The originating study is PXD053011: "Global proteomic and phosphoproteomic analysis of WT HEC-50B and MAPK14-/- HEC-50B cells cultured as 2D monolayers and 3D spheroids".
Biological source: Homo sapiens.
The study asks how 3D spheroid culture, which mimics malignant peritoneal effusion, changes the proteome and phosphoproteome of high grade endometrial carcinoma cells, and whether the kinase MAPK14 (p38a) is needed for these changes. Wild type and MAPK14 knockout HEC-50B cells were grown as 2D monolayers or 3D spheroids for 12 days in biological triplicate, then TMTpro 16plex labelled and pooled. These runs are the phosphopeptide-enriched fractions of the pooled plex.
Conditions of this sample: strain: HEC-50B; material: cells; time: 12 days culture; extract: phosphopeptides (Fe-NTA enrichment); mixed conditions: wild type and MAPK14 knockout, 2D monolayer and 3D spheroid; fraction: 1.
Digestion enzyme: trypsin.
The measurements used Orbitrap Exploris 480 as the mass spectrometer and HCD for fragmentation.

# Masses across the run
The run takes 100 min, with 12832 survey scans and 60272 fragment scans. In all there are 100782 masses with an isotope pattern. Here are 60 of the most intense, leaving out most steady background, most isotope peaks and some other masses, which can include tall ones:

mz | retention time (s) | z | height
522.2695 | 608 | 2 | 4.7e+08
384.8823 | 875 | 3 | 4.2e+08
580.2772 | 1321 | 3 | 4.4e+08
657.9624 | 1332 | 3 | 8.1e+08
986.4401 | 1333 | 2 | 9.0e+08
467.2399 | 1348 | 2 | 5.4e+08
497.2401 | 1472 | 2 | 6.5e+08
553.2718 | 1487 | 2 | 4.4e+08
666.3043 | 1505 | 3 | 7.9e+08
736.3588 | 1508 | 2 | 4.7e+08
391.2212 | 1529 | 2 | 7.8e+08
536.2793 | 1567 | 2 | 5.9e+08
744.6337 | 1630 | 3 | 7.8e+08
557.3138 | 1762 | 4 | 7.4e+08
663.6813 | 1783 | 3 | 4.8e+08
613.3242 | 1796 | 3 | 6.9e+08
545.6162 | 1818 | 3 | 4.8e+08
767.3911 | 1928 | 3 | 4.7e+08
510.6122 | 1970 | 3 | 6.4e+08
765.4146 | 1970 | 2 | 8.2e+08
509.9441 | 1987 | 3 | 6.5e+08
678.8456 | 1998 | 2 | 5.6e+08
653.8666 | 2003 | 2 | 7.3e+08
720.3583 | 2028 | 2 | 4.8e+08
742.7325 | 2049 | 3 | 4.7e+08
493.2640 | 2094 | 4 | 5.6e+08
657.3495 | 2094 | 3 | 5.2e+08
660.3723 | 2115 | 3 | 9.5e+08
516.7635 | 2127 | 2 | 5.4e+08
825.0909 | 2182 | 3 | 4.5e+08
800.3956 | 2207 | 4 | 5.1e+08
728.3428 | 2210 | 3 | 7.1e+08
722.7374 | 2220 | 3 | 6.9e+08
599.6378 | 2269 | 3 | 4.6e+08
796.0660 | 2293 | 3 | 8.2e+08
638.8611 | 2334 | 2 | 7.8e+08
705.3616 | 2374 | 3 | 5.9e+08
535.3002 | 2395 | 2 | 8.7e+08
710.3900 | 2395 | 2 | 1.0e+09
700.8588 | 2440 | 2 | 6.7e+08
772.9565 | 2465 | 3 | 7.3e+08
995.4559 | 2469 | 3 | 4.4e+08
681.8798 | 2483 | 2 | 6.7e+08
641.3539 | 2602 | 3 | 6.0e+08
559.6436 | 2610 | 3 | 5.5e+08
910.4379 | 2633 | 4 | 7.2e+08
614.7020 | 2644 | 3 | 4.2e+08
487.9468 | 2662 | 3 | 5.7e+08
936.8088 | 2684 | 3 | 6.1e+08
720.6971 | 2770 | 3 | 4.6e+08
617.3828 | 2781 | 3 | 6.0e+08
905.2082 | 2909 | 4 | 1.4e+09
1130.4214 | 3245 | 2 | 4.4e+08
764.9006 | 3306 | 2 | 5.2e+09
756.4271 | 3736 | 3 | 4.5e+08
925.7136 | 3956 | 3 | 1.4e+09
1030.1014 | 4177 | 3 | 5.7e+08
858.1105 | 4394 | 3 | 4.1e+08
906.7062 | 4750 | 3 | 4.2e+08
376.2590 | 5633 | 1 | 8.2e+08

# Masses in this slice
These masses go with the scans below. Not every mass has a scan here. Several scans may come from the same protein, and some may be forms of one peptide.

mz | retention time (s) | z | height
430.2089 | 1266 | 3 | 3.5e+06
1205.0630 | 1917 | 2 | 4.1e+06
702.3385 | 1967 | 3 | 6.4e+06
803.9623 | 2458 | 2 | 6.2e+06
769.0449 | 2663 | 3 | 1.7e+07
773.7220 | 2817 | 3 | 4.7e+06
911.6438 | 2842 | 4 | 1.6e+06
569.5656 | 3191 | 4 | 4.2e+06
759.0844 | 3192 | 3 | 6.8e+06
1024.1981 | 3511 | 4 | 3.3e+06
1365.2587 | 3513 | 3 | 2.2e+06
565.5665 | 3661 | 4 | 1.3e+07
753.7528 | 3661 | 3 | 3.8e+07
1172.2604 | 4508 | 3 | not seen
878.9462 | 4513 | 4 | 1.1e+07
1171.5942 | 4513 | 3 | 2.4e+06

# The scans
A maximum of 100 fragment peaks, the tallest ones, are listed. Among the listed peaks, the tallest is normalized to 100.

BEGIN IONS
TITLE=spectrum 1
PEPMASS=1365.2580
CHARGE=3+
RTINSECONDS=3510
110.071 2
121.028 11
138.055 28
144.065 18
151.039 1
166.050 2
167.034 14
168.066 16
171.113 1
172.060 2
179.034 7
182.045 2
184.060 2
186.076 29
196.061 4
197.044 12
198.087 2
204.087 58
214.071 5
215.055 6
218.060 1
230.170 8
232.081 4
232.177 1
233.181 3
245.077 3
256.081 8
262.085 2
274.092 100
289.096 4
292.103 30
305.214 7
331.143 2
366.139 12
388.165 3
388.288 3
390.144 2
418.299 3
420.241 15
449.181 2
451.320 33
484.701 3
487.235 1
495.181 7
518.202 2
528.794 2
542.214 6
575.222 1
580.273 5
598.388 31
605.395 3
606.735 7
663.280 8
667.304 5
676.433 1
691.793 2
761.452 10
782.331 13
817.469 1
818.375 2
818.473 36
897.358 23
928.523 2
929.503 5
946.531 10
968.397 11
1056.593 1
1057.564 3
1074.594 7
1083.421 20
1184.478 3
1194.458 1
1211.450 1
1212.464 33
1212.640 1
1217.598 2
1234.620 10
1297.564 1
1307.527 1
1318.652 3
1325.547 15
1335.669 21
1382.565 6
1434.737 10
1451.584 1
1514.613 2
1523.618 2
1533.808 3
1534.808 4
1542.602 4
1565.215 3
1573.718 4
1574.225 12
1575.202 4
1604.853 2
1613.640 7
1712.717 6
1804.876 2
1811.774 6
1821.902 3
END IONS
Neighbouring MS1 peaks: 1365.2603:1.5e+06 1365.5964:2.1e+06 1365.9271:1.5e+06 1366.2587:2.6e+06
What each peak is:
ion	m/z
y1 +K[+304.2071]	451.320
y2 +F	598.388
y3 +Y	761.452
y4 +G	818.473
y5 +Q	946.531
y6 +Q	1074.594
y7 +C[+57.0215]	1234.620
y8 +T	1335.669
y9 +V	1434.737
y10 +V	1533.808
y11 +A	1604.853
y13 +GC[+57.0215]	1821.902
b1 +[+304.2071]-D	420.241
b2 +C[+57.0215]	580.273
b3 +S	667.304
b4 +D	782.331
b5 +D	897.358
b6 +A	968.397
b7 +D	1083.421
b8 +E	1212.464
b9 +I	1325.547
b10 +G	1382.565
b11 +C[+57.0215]	1542.602
b12 +A	1613.640
b13 +V	1712.717
b14 +V	1811.774
y5-NH3	929.503
y6-NH3	1057.564
y7-NH3	1217.598
y8-NH3	1318.652
y13-NH3	1804.876
b8-H2O	1194.458
b9-H2O	1307.527
a8	1184.478
a11	1514.613
HexNAc fragment oxonium	138.055
HexNAc fragment oxonium	144.065
HexNAc-2H2O oxonium	168.066
HexNAc-H2O oxonium	186.076
HexNAc oxonium	204.087
NeuAc-H2O oxonium	274.092
NeuAc oxonium	292.103
HexHexNAc oxonium	366.139
Y0++	1573.718
int IG	171.113
int GC[+57.0215]	218.060
int DE	245.077
int TC[+57.0215]	262.085
int C[+57.0215]Q	289.096
int IGC[+57.0215]	331.143
int GC[+57.0215]AV	388.165
int TC[+57.0215]Q	390.144
int TC[+57.0215]QQ	518.202
intact tag	305.214
y10 iso1	1534.808
Y0++ iso1	1574.225
ID: [+304.2071]-DC[+57.0215]SDDADEIGC[+57.0215]AVVTC[+57.0215]QQGYFK[+304.2071] with O-linked sugar of composition HexNAc1Hex1NeuAc2 (+947.323 Da) (unlocalised)
Reliability: 90%
Source protein: Low-density lipoprotein receptor-related protein 2 (LRP2, P98164)

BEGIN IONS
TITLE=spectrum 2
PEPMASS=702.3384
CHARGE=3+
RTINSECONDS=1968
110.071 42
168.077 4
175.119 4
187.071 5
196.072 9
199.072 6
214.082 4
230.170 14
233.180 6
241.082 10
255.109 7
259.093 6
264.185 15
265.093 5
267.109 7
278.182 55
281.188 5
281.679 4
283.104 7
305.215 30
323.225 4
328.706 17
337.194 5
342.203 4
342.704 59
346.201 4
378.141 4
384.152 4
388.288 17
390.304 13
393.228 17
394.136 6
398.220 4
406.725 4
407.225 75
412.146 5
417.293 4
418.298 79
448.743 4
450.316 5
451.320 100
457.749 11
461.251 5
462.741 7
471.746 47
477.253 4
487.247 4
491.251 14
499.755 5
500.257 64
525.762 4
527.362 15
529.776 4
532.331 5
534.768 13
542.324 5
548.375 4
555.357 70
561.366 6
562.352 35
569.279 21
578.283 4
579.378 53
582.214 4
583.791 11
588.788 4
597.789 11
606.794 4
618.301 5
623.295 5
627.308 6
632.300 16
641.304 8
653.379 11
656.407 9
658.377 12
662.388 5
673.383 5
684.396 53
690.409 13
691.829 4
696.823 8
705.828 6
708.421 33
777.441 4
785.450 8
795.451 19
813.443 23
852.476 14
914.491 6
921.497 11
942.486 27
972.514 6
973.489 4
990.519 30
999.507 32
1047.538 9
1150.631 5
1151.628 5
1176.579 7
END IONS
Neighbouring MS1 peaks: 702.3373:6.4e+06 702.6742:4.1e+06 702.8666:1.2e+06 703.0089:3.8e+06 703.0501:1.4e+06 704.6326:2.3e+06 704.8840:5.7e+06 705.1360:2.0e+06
What each peak is:
ion	m/z
y1 +K[+304.2071]	451.320
y2 +Q	579.378
y3 +E	708.421
y4 +S	795.451
y5 +G	852.476
b1 +[+304.2071]-L	418.298
b2 +H	555.357
b2++	278.182
b3 +E	684.396
b3++	342.704
b4 +E	813.443
b4++	407.225
b5 +E	942.486
b5++	471.746
b6 +G	999.507
b6++	500.257
y2-H2O	561.366
y2-NH3	562.352
y2-NH3++	281.679
y3-H2O	690.409
y3-NH3++	346.201
y4-H2O	777.441
y6-H2O	921.497
y6-H2O++	461.251
b4-H2O++	398.220
b5-H2O++	462.741
b6-H2O++	491.251
b7-H3PO4++	534.768
b8-H3PO4++	578.283
b9-H3PO4++	606.794
a1	390.304
a2	527.362
a3	656.407
a4	785.450
a5	914.491
int EG	187.071
int EE-H2O	241.082
int EE	259.093
int HE	267.109
H immonium	110.071
intact tag	305.215
ID: [+304.2071]-LHEEEGS[+79.9663]SGSEQK[+304.2071]
Reliability: 55%
Other candidates: [+304.2071]-LHEEEGSS[+79.9663]GSEQK[+304.2071] (45%)
The site of the modification is ambiguous.
Source protein: Ankyrin-3 (ANK3, Q12955)

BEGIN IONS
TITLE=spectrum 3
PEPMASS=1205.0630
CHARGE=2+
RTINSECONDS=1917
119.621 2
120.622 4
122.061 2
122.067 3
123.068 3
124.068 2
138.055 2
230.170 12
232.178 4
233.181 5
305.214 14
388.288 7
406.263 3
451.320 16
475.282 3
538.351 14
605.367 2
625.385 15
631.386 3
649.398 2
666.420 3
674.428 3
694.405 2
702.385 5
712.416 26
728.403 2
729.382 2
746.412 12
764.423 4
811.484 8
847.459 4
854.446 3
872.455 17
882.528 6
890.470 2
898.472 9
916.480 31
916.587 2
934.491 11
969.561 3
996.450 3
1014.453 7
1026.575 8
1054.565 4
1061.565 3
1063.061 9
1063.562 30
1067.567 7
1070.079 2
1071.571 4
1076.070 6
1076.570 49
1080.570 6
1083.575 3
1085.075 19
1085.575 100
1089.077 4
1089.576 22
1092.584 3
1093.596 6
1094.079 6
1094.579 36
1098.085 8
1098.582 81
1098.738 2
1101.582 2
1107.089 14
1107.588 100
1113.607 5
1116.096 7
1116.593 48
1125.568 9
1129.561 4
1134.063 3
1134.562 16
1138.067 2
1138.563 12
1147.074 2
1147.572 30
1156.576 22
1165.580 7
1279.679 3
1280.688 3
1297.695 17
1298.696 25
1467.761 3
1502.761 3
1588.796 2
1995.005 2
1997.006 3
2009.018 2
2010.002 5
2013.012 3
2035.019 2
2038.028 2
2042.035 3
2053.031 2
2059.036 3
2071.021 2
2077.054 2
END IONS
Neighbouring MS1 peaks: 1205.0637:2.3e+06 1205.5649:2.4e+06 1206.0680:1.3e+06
What each peak is:
ion	m/z
y1 +K[+304.2071]	451.320
y2 +S	538.351
y3 +S	625.385
y4 +S	712.416
y5 +V	811.484
y6 +A	882.528
y7 +S	969.561
y8 +G	1026.575
y9 +S	1113.607
y11 +PS	1297.695
b1 +[+304.2071]-T	406.263
b3 +SR	649.398
b4 +D	764.423
y4-H2O	694.405
y11-H2O	1279.679
b2-H2O	475.282
b3-H2O	631.386
b4-H2O	746.412
b5-H3PO4	847.459
b6-H3PO4	1014.453
intact tag	305.214
y11-H2O iso1	1280.688
y11 iso1	1298.696
ID: [+304.2071]-TSRDT[+79.9663]S[+79.9663]PSSGSAVSSSK[+304.2071]
Reliability: 60%
Other candidates: [+304.2071]-TS[+79.9663]RDTS[+79.9663]PSSGSAVSSSK[+304.2071] (25%); [+304.2071]-TSRDTS[+79.9663]PS[+79.9663]SGSAVSSSK[+304.2071] (5%)
The site of the modification is ambiguous.
Source protein: Periphilin-1 (PPHLN1, Q8NEY8)

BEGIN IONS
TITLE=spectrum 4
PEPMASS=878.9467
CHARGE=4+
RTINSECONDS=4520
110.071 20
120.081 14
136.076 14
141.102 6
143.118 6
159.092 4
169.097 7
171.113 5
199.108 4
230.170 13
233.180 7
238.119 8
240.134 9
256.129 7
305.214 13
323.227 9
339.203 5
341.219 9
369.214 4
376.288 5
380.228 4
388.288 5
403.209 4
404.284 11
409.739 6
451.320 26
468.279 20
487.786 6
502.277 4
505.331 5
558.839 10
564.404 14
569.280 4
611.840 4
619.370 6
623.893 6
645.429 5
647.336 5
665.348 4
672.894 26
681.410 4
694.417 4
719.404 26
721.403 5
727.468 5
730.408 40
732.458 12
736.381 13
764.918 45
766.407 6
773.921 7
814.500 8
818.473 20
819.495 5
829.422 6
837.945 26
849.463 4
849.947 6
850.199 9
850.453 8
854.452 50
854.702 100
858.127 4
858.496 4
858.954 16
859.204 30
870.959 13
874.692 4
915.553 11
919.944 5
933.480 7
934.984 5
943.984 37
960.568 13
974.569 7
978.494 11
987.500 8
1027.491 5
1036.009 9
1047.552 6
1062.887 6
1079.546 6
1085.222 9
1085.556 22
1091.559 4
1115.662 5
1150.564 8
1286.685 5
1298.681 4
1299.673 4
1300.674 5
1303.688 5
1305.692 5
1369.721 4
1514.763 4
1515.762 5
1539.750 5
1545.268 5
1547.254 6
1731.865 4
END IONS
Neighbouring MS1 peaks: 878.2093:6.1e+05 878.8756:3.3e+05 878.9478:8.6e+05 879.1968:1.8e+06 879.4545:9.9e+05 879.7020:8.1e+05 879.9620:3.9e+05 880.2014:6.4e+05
What each peak is:
ion	m/z
y1 +K[+304.2071]	451.320
y2 +L	564.404
y3 +Y	727.468
y4 +S	814.500
y5 +T	915.553
y7 +SI	1115.662
y10++ +C[+57.0215]RD	773.921
y11++ +Q	837.945
y13++ +PD	943.984
y14++ +S[+79.9663]	1027.491
b1 +[+304.2071]-V	404.284
b2 +T	505.331
b4 +GG	619.370
b5 +L	732.458
b7 +LD	960.568
b8++ +R	558.839
b10++ +LD	672.894
b11++ +D	730.408
b14++ +S[+79.9663]PD	919.944
y14-H3PO4++	978.494
y15-H3PO4++	1036.009
b11-H2O++	721.403
b12-H3PO4++	764.918
b14-H3PO4++	870.959
b15-H3PO4++	934.984
b18-H3PO4++	1150.564
a1	376.288
p-H3PO4++++	854.452
p-NH3++++	874.692
int GL-CO	143.118
int GL	171.113
int GGLL	341.219
Y immonium	136.076
intact tag	305.214
p-H3PO4++++ iso1	854.702
ID: [+304.2071]-VTGGLLDRLDDS[+79.9663]PDQC[+57.0215]RDSITSYLK[+304.2071]
Reliability: 99%
Source protein: Ankyrin-3 (ANK3, Q12955)

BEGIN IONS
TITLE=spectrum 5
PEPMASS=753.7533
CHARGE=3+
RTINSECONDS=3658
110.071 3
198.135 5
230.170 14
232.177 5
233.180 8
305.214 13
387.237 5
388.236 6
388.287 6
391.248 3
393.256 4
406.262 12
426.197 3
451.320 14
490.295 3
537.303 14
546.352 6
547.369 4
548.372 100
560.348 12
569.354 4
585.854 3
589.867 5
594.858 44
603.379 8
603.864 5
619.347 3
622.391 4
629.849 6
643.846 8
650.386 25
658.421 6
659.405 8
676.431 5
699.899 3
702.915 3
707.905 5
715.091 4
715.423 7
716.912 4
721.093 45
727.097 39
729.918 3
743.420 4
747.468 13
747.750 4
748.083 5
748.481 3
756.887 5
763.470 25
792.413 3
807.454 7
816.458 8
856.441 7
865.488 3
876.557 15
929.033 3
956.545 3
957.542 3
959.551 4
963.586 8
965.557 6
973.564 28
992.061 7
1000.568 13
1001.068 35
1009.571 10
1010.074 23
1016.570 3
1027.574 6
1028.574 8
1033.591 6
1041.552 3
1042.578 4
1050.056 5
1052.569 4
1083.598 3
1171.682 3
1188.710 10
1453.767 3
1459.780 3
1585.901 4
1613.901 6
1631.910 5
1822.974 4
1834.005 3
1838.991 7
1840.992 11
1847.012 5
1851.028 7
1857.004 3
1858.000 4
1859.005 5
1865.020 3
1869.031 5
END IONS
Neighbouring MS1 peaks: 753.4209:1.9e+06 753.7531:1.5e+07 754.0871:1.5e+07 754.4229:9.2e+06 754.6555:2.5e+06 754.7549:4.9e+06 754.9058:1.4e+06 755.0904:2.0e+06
What each peak is:
ion	m/z
y1 +K[+304.2071]	451.320
y2 +P	548.372
y3 +Q	676.431
y4 +A	747.468
y6 +PE	973.564
b1 +[+304.2071]-T	406.262
b2 +M	537.303
b3 +L	650.386
b4 +L	763.470
b5 +L	876.557
b6 +S	963.586
b7++ +R	560.348
b8++ +S[+79.9663]	643.846
b10++ +PE	756.887
b11++ +A	792.413
b12++ +Q	856.441
y3-H2O	658.421
y3-NH3	659.405
y6-NH3	956.545
y7-H3PO4	1042.578
y10-H3PO4++	699.899
b8-H3PO4	1188.710
b8-H3PO4++	594.858
b10-H3PO4++	707.905
b11-H3PO4++	743.420
b12-H3PO4	1613.901
b12-H3PO4++	807.454
a3	622.391
p-H3PO4+++	721.093
p-H2O+++	747.750
p-NH3+++	748.083
int PEAQ	426.197
intact tag	305.214
y6-NH3 iso1	957.542
ID: [+304.2071]-TMLLLSRS[+79.9663]PEAQPK[+304.2071]
Reliability: 99%
Source protein: Double-stranded RNA-specific adenosine deaminase (ADAR, P55265)

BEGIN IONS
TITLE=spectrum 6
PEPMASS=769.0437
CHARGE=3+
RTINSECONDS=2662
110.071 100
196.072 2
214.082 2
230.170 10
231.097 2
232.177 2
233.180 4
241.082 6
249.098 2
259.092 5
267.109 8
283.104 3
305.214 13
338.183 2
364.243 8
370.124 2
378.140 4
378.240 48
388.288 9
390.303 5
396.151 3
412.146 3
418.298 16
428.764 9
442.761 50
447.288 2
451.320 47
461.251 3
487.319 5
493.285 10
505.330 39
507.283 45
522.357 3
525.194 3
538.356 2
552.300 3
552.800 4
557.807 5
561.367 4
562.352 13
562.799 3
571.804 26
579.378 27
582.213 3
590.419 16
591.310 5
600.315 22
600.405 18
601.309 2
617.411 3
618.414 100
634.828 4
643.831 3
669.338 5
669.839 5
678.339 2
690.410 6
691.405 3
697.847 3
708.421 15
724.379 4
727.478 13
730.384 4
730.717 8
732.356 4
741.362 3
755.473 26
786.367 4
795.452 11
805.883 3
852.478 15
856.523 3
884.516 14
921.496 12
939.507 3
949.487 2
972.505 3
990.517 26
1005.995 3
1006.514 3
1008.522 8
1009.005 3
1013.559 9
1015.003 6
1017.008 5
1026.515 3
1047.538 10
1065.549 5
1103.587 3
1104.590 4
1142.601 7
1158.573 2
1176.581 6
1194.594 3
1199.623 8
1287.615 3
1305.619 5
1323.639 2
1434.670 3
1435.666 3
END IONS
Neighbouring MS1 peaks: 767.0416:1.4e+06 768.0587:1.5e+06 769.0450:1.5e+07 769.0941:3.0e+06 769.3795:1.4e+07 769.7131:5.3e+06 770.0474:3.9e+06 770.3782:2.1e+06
What each peak is:
ion	m/z
y1 +K[+304.2071]	451.320
y2 +Q	579.378
y3 +E	708.421
y4 +S	795.452
y5 +G	852.478
b1 +[+304.2071]-L	418.298
b2 +S	505.330
b3 +L	618.414
b4 +H	755.473
b4++	378.240
b5 +E	884.516
b5++	442.761
b6 +E	1013.559
b6++	507.283
b7 +E	1142.601
b7++	571.804
b8 +G	1199.623
b8++	600.315
b9++ +S	643.831
y2-H2O	561.367
y2-NH3	562.352
y3-H2O	690.410
y6-H3PO4	921.496
y6-H3PO4++	461.251
y7-H3PO4	1008.522
y8-H3PO4	1065.549
y9-H3PO4	1194.594
y10-H3PO4	1323.639
b2-H2O	487.319
b3-H2O	600.405
b7-H2O++	562.799
b8-H2O++	591.310
b9-H2O++	634.828
b10-H3PO4++	678.339
a1	390.303
a3	590.419
a4	727.478
a5	856.523
int EE-CO	231.097
int EE-H2O	241.082
int HE-H2O	249.098
int EE	259.092
int HE	267.109
int SLH	338.183
int HEE-H2O	378.140
int HEE	396.151
int HEEE	525.194
H immonium	110.071
intact tag	305.214
ID: [+304.2071]-LSLHEEEGSS[+79.9663]GSEQK[+304.2071]
Reliability: 75%
Other candidates: [+304.2071]-LSLHEEEGS[+79.9663]SGSEQK[+304.2071] (25%)
The site of the modification is ambiguous.
Source protein: Ankyrin-3 (ANK3, Q12955)

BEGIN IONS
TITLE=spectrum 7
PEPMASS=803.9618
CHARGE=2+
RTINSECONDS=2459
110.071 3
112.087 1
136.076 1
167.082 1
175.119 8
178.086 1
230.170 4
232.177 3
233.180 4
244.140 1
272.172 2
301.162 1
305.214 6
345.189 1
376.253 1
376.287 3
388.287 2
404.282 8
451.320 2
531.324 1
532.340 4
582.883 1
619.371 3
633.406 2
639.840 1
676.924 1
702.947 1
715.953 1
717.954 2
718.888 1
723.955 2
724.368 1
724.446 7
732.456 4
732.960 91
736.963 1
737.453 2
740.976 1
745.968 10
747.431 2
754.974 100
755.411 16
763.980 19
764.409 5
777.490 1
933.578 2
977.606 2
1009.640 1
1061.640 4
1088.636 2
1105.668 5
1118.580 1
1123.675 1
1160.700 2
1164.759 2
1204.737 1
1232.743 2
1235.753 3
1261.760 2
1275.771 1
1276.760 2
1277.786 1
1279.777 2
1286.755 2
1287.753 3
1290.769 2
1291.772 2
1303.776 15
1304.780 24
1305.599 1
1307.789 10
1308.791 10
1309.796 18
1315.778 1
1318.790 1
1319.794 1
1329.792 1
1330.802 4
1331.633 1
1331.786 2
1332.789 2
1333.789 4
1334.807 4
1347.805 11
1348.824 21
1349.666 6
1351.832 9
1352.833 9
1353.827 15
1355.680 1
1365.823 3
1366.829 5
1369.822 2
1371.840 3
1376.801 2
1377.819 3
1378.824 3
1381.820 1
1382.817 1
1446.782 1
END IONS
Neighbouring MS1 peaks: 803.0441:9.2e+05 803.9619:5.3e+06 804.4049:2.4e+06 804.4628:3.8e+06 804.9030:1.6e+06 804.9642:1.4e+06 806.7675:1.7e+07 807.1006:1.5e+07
What each peak is:
ion	m/z
y1 +R	175.119
b1 +[+304.2071]-V	404.282
b2 +Q	532.340
b3 +S	619.371
b4 +L	732.456
b5 +K[+304.2071]	1164.759
b5++	582.883
b6++ +T	633.406
y2-H3PO4	244.140
y3-H3PO4	345.189
y4-H3PO4	777.490
y6-H3PO4	977.606
y7-H3PO4	1105.668
a1	376.287
p-H3PO4++	754.974
R-NH3 immonium	112.087
intact tag	305.214
ID: [+304.2071]-VQSLK[+304.2071]TS[+79.9663]R
Reliability: 75%
Source protein: Periphilin-1 (PPHLN1, Q8NEY8), if the peptide is right

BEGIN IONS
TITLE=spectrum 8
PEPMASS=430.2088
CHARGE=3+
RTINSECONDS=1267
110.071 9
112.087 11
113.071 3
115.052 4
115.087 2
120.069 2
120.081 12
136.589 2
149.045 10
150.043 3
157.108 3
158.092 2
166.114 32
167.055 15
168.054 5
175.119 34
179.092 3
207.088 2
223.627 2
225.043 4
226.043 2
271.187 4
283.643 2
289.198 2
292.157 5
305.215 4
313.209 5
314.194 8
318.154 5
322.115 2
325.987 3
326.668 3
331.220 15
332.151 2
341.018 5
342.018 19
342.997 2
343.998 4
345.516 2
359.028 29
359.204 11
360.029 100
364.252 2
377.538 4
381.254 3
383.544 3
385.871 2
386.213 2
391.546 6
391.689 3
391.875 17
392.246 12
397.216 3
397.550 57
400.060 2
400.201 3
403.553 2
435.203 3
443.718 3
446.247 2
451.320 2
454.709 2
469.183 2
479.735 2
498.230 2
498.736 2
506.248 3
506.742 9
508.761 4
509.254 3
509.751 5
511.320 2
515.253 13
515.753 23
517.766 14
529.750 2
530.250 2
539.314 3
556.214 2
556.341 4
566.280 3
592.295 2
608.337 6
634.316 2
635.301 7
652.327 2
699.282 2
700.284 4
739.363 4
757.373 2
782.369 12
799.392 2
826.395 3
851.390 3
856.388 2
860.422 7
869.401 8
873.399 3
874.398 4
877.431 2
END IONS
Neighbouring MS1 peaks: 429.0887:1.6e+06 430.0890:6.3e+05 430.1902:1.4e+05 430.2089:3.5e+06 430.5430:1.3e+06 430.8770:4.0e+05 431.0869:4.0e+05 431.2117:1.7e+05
What each peak is:
ion	m/z
y1 +R	175.119
y2 +R	331.220
y2++	166.114
y3 +D	446.247
y3++	223.627
y4++ +H	292.157
b1 +[+304.2071]-S	392.246
b2 +F	539.314
y1-H2O	157.108
y1-NH3	158.092
y2-H2O	313.209
y2-NH3	314.194
y4-NH3	566.280
y4-NH3++	283.643
y5-H3PO4	652.327
y5-H3PO4++	326.668
y6-H3PO4	799.392
y6-H3PO4++	400.201
b3-H3PO4	608.337
b5-H3PO4	860.422
b6-H3PO4++	508.761
a1	364.252
a2	511.320
p-H3PO4+++	397.550
H immonium	110.071
R-NH3 immonium	112.087
F immonium	120.081
intact tag	305.215
ID: [+304.2071]-SFS[+79.9663]HDRR
Reliability: 99%
Source protein: Periphilin-1 (PPHLN1, Q8NEY8)

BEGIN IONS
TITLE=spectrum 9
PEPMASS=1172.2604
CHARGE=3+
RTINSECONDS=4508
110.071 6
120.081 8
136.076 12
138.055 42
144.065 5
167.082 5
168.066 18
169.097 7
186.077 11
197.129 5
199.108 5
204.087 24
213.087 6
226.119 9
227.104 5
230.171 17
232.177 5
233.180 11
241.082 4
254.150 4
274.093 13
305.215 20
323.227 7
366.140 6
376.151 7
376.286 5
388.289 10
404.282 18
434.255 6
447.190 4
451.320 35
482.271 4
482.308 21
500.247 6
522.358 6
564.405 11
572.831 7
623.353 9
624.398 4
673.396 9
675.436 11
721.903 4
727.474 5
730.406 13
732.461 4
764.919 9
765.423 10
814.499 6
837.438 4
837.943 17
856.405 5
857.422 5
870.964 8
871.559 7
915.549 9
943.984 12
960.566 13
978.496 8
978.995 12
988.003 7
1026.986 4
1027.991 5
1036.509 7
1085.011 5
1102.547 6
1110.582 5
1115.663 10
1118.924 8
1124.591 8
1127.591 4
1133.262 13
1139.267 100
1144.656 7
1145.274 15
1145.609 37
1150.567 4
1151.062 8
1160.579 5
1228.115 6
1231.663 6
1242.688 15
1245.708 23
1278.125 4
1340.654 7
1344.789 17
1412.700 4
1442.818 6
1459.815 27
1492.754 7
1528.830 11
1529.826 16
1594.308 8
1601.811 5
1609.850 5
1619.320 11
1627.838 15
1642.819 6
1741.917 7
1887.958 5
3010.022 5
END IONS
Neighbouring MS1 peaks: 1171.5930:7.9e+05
What each peak is:
ion	m/z
y1 +K[+304.2071]	451.320
y2 +L	564.405
y3 +Y	727.474
y4 +S	814.499
y5 +T	915.549
y7 +SI	1115.663
y11++	837.943
y13++ +PD	943.984
y15++ +DS[+79.9663]	1085.011
b1 +[+304.2071]-V	404.282
b5	732.461
b7 +LD	960.566
b10 +RLD	1344.789
b11 +D	1459.815
b11++	730.406
y14-H3PO4++	978.496
y18-H3PO4++	1228.115
b11-NH3++	721.903
b12-H3PO4	1528.830
b12-H3PO4++	764.919
b14-H3PO4++	870.964
b18-H3PO4++	1150.567
a1	376.286
int DRLD	500.247
Y immonium	136.076
intact tag	305.215
b12-H3PO4++ iso1	765.423
y14-H3PO4++ iso1	978.995
b18-H3PO4++ iso1	1151.062
b12-H3PO4 iso1	1529.826
ID: [+304.2071]-VTGGLLDRLDDS[+79.9663]PDQC[+57.0215]RDSITSYLK[+304.2071] isolated at M+2
Reliability: 98%
Source protein: Ankyrin-3 (ANK3, Q12955)

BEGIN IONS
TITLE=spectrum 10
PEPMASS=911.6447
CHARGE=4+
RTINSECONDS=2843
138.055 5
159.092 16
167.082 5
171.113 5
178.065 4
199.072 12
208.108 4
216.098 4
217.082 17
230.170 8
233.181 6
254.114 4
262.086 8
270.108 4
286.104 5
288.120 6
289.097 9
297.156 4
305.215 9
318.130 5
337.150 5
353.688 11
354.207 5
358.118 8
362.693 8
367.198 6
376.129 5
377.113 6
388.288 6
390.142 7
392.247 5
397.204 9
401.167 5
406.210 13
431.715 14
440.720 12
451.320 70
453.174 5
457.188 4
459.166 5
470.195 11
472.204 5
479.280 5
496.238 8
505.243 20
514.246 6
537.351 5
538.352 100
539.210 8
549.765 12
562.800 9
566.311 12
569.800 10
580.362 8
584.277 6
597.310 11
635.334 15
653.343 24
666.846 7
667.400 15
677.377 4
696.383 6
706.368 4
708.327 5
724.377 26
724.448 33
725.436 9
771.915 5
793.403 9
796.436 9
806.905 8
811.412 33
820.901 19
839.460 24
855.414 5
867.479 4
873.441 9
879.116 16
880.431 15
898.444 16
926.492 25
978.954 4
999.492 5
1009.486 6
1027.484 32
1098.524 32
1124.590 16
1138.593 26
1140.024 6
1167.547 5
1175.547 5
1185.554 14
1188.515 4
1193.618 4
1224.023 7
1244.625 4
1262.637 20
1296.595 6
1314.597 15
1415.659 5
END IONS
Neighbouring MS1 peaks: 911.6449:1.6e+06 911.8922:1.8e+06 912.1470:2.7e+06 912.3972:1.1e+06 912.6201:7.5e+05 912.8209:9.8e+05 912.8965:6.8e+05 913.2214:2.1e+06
What each peak is:
ion	m/z
y1 +K[+304.2071]	451.320
y2 +S	538.352
y4 +DW	839.460
y5 +S	926.492
y7 +PT	1124.590
y7++	562.800
b1 +[+304.2071]-S	392.247
b2 +S	479.280
b3 +S	566.311
b4 +S	653.343
b5 +A	724.377
b6 +S	811.412
b7 +S	898.444
b8 +E	1027.484
b9 +A	1098.524
b10 +S	1185.554
b11 +E	1314.597
b12 +T	1415.659
y3-NH3++	354.207
y8-H3PO4	1193.618
y8-H3PO4++	597.310
b4-H2O	635.334
b5-H2O	706.368
b6-H2O	793.403
b7-H2O	880.431
b8-H2O	1009.486
b10-H2O	1167.547
b11-H2O	1296.595
a5	696.383
a8	999.492
int SE-H2O	199.072
int QS	216.098
int SE	217.082
int TC[+57.0215]	262.086
int SEA-H2O	270.108
int SEA	288.120
int C[+57.0215]Q	289.097
int SET	318.130
int C[+57.0215]QS-H2O	358.118
int C[+57.0215]QS	376.129
int SEC[+57.0215]	377.113
int TC[+57.0215]Q	390.142
int PTSD	401.167
W immonium	159.092
intact tag	305.215
ID: [+304.2071]-SSSSASSEASETC[+57.0215]QSVSEC[+57.0215]SS[+79.9663]PTSDWSK[+304.2071]
Reliability: 95%
Source protein: Protein MTSS 2 (MTSS2, Q765P7)

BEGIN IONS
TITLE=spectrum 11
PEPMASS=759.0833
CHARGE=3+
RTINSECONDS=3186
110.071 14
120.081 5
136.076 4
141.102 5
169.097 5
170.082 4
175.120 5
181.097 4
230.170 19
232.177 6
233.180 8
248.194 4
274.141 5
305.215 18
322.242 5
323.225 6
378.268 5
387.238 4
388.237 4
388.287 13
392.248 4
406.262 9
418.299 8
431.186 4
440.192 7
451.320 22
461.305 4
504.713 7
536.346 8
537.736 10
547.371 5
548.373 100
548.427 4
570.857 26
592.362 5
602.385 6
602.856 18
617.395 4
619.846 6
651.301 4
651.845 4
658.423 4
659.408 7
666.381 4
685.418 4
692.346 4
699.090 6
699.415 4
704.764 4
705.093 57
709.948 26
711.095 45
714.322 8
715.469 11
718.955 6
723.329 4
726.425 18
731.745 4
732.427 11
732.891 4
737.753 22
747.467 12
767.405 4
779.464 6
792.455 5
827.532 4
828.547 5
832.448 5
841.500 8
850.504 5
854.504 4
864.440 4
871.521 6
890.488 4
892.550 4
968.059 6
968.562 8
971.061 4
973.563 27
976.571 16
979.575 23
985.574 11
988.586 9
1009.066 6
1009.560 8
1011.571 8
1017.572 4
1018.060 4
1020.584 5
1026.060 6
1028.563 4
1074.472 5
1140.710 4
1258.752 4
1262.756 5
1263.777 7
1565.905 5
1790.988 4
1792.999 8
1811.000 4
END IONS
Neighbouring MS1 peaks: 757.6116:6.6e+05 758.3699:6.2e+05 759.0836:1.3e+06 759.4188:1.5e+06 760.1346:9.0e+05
Against scan 5, this peptide measures about 15.99 Da heavier. Recurring here: that scan's b1, y1, y2, y4 and y6. Shifted by that mass, divided by the ion's charge: that scan's b3 to 666.381, b4 to 779.464, b5 to 892.550, b6 to 979.575, b8++ to 651.845.
What each peak is:
ion	m/z
y1 +K[+304.2071]	451.320
y2 +P	548.373
y4 +AQ	747.467
y6 +PE	973.563
y9++ +SRS[+79.9663]	692.346
b1 +[+304.2071]-T	406.262
b3 +M[+15.9949]L	666.381
b4 +L	779.464
b5 +L	892.550
b6 +S	979.575
b8++ +RS[+79.9663]	651.845
b12++	864.440
y3-H2O	658.423
y3-NH3	659.408
b3-CH4SO	602.385
b4-CH4SO	715.469
b5-CH4SO	828.547
b8-H3PO4++	602.856
a1	378.268
p-H3PO4+++	726.425
p-CH4SO+++	737.753
intact tag	305.215
ID: [+304.2071]-TM[+15.9949]LLLSRS[+79.9663]PEAQPK[+304.2071]
Reliability: 95%
Source protein: Double-stranded RNA-specific adenosine deaminase (ADAR, P55265)

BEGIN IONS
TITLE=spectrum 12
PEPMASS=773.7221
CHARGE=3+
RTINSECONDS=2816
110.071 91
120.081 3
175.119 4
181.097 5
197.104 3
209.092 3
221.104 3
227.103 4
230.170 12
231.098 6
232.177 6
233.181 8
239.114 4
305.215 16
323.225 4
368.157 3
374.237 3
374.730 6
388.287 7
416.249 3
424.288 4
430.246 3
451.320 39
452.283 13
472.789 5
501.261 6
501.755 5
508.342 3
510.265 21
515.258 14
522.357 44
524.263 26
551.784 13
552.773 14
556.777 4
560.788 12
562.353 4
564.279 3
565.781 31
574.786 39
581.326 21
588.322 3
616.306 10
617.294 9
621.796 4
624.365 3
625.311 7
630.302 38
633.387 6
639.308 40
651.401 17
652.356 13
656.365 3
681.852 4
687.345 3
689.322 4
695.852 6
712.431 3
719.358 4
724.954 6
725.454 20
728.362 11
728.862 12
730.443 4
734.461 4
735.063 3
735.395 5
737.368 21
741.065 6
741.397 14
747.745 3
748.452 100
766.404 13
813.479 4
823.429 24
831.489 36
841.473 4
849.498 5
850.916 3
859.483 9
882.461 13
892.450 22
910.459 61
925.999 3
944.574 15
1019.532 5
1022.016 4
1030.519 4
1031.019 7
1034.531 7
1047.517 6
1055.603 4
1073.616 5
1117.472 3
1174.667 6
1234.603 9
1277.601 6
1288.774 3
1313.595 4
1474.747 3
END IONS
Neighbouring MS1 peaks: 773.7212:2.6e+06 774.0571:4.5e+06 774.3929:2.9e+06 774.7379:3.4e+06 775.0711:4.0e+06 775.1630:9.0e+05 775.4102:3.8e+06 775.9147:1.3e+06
What each peak is:
ion	m/z
y1 +K[+304.2071]	451.320
y2 +A	522.357
y3 +E	651.401
y4 +P	748.452
y4++	374.730
b1 +[+304.2071]-F	452.283
b2 +E	581.326
b3 +A	652.356
b4 +N	766.404
b5 +G	823.429
b6 +S	910.459
b7 +H	1047.517
b7++	524.263
b8++ +T	574.786
b9 +E	1277.601
b9++	639.308
b10++ +I	695.852
y3-H2O	633.387
y4-H2O	730.443
y5-H3PO4	831.489
y5-H3PO4++	416.249
y6-H3PO4	944.574
y6-H3PO4++	472.789
y7-H3PO4	1073.616
y8-H3PO4	1174.667
y9-H3PO4++	656.365
b6-H2O	892.450
b7-H2O++	515.258
b8-H2O++	565.781
b9-H2O++	630.302
b11-H3PO4++	737.368
a1	424.288
a3	624.365
a6	882.461
p-H3PO4+++	741.065
int PE-H2O	209.092
int HT-H2O	221.104
int PE	227.103
int TE	231.098
int HT	239.114
int HTE	368.157
H immonium	110.071
F immonium	120.081
intact tag	305.215
p-H3PO4+++ iso1	741.397
ID: [+304.2071]-FEANGSHTEIT[+79.9663]PEAK[+304.2071]
Reliability: 99%
Source protein: Ankyrin-3 (ANK3, Q12955)

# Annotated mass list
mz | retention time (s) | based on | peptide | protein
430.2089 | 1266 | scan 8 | [+304.2071]-SFS[+79.9663]HDRR | PPHLN1
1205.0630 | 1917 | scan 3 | [+304.2071]-TSRDT[+79.9663]S[+79.9663]PSSGSAVSSSK[+304.2071] (site uncertain) | PPHLN1
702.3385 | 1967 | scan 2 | [+304.2071]-LHEEEGS[+79.9663]SGSEQK[+304.2071] (site uncertain) | ANK3
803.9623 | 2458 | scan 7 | [+304.2071]-VQSLK[+304.2071]TS[+79.9663]R (uncertain) | PPHLN1, if the peptide is right
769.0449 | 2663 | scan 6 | [+304.2071]-LSLHEEEGSS[+79.9663]GSEQK[+304.2071] (site uncertain) | ANK3
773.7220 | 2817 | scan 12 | [+304.2071]-FEANGSHTEIT[+79.9663]PEAK[+304.2071] | ANK3
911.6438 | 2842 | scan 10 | [+304.2071]-SSSSASSEASETC[+57.0215]QSVSEC[+57.0215]SS[+79.9663]PTSDWSK[+304.2071] | MTSS2
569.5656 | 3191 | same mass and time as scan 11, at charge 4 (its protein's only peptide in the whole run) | [+304.2071]-TM[+15.9949]LLLSRS[+79.9663]PEAQPK[+304.2071] | ADAR (rests on one peptide)
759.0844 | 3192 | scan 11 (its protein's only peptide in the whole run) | [+304.2071]-TM[+15.9949]LLLSRS[+79.9663]PEAQPK[+304.2071] | ADAR (rests on one peptide)
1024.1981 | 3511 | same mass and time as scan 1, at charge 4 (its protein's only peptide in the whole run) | [+304.2071]-DC[+57.0215]SDDADEIGC[+57.0215]AVVTC[+57.0215]QQGYFK[+304.2071] with O-linked sugar of composition HexNAc1Hex1NeuAc2 (+947.323 Da) (unlocalised) | LRP2 (rests on one peptide)
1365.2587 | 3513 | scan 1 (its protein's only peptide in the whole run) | [+304.2071]-DC[+57.0215]SDDADEIGC[+57.0215]AVVTC[+57.0215]QQGYFK[+304.2071] with O-linked sugar of composition HexNAc1Hex1NeuAc2 (+947.323 Da); the site is not settled | LRP2 (rests on one peptide)
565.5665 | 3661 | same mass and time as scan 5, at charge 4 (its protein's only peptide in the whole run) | [+304.2071]-TMLLLSRS[+79.9663]PEAQPK[+304.2071] | ADAR (rests on one peptide)
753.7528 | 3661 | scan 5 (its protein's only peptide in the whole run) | [+304.2071]-TMLLLSRS[+79.9663]PEAQPK[+304.2071] | ADAR (rests on one peptide)
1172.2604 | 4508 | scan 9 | [+304.2071]-VTGGLLDRLDDS[+79.9663]PDQC[+57.0215]RDSITSYLK[+304.2071] isolated at M+2 | ANK3
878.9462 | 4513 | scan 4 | [+304.2071]-VTGGLLDRLDDS[+79.9663]PDQC[+57.0215]RDSITSYLK[+304.2071] | ANK3
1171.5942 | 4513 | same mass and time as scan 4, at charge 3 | [+304.2071]-VTGGLLDRLDDS[+79.9663]PDQC[+57.0215]RDSITSYLK[+304.2071] | ANK3

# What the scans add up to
- Scans 2, 4, 6, 9 and 12: 4 peptides of Ankyrin-3 (ANK3, Q12955). These scans cover residues 4218-4242, 4248-4262 and 4341-4355 of its 4377 residues.
- Scans 3 and 8: 2 peptides of Periphilin-1 (PPHLN1, Q8NEY8). These scans cover residues 66-72 and 200-216 of its 458 residues. Scan 7 may belong here too.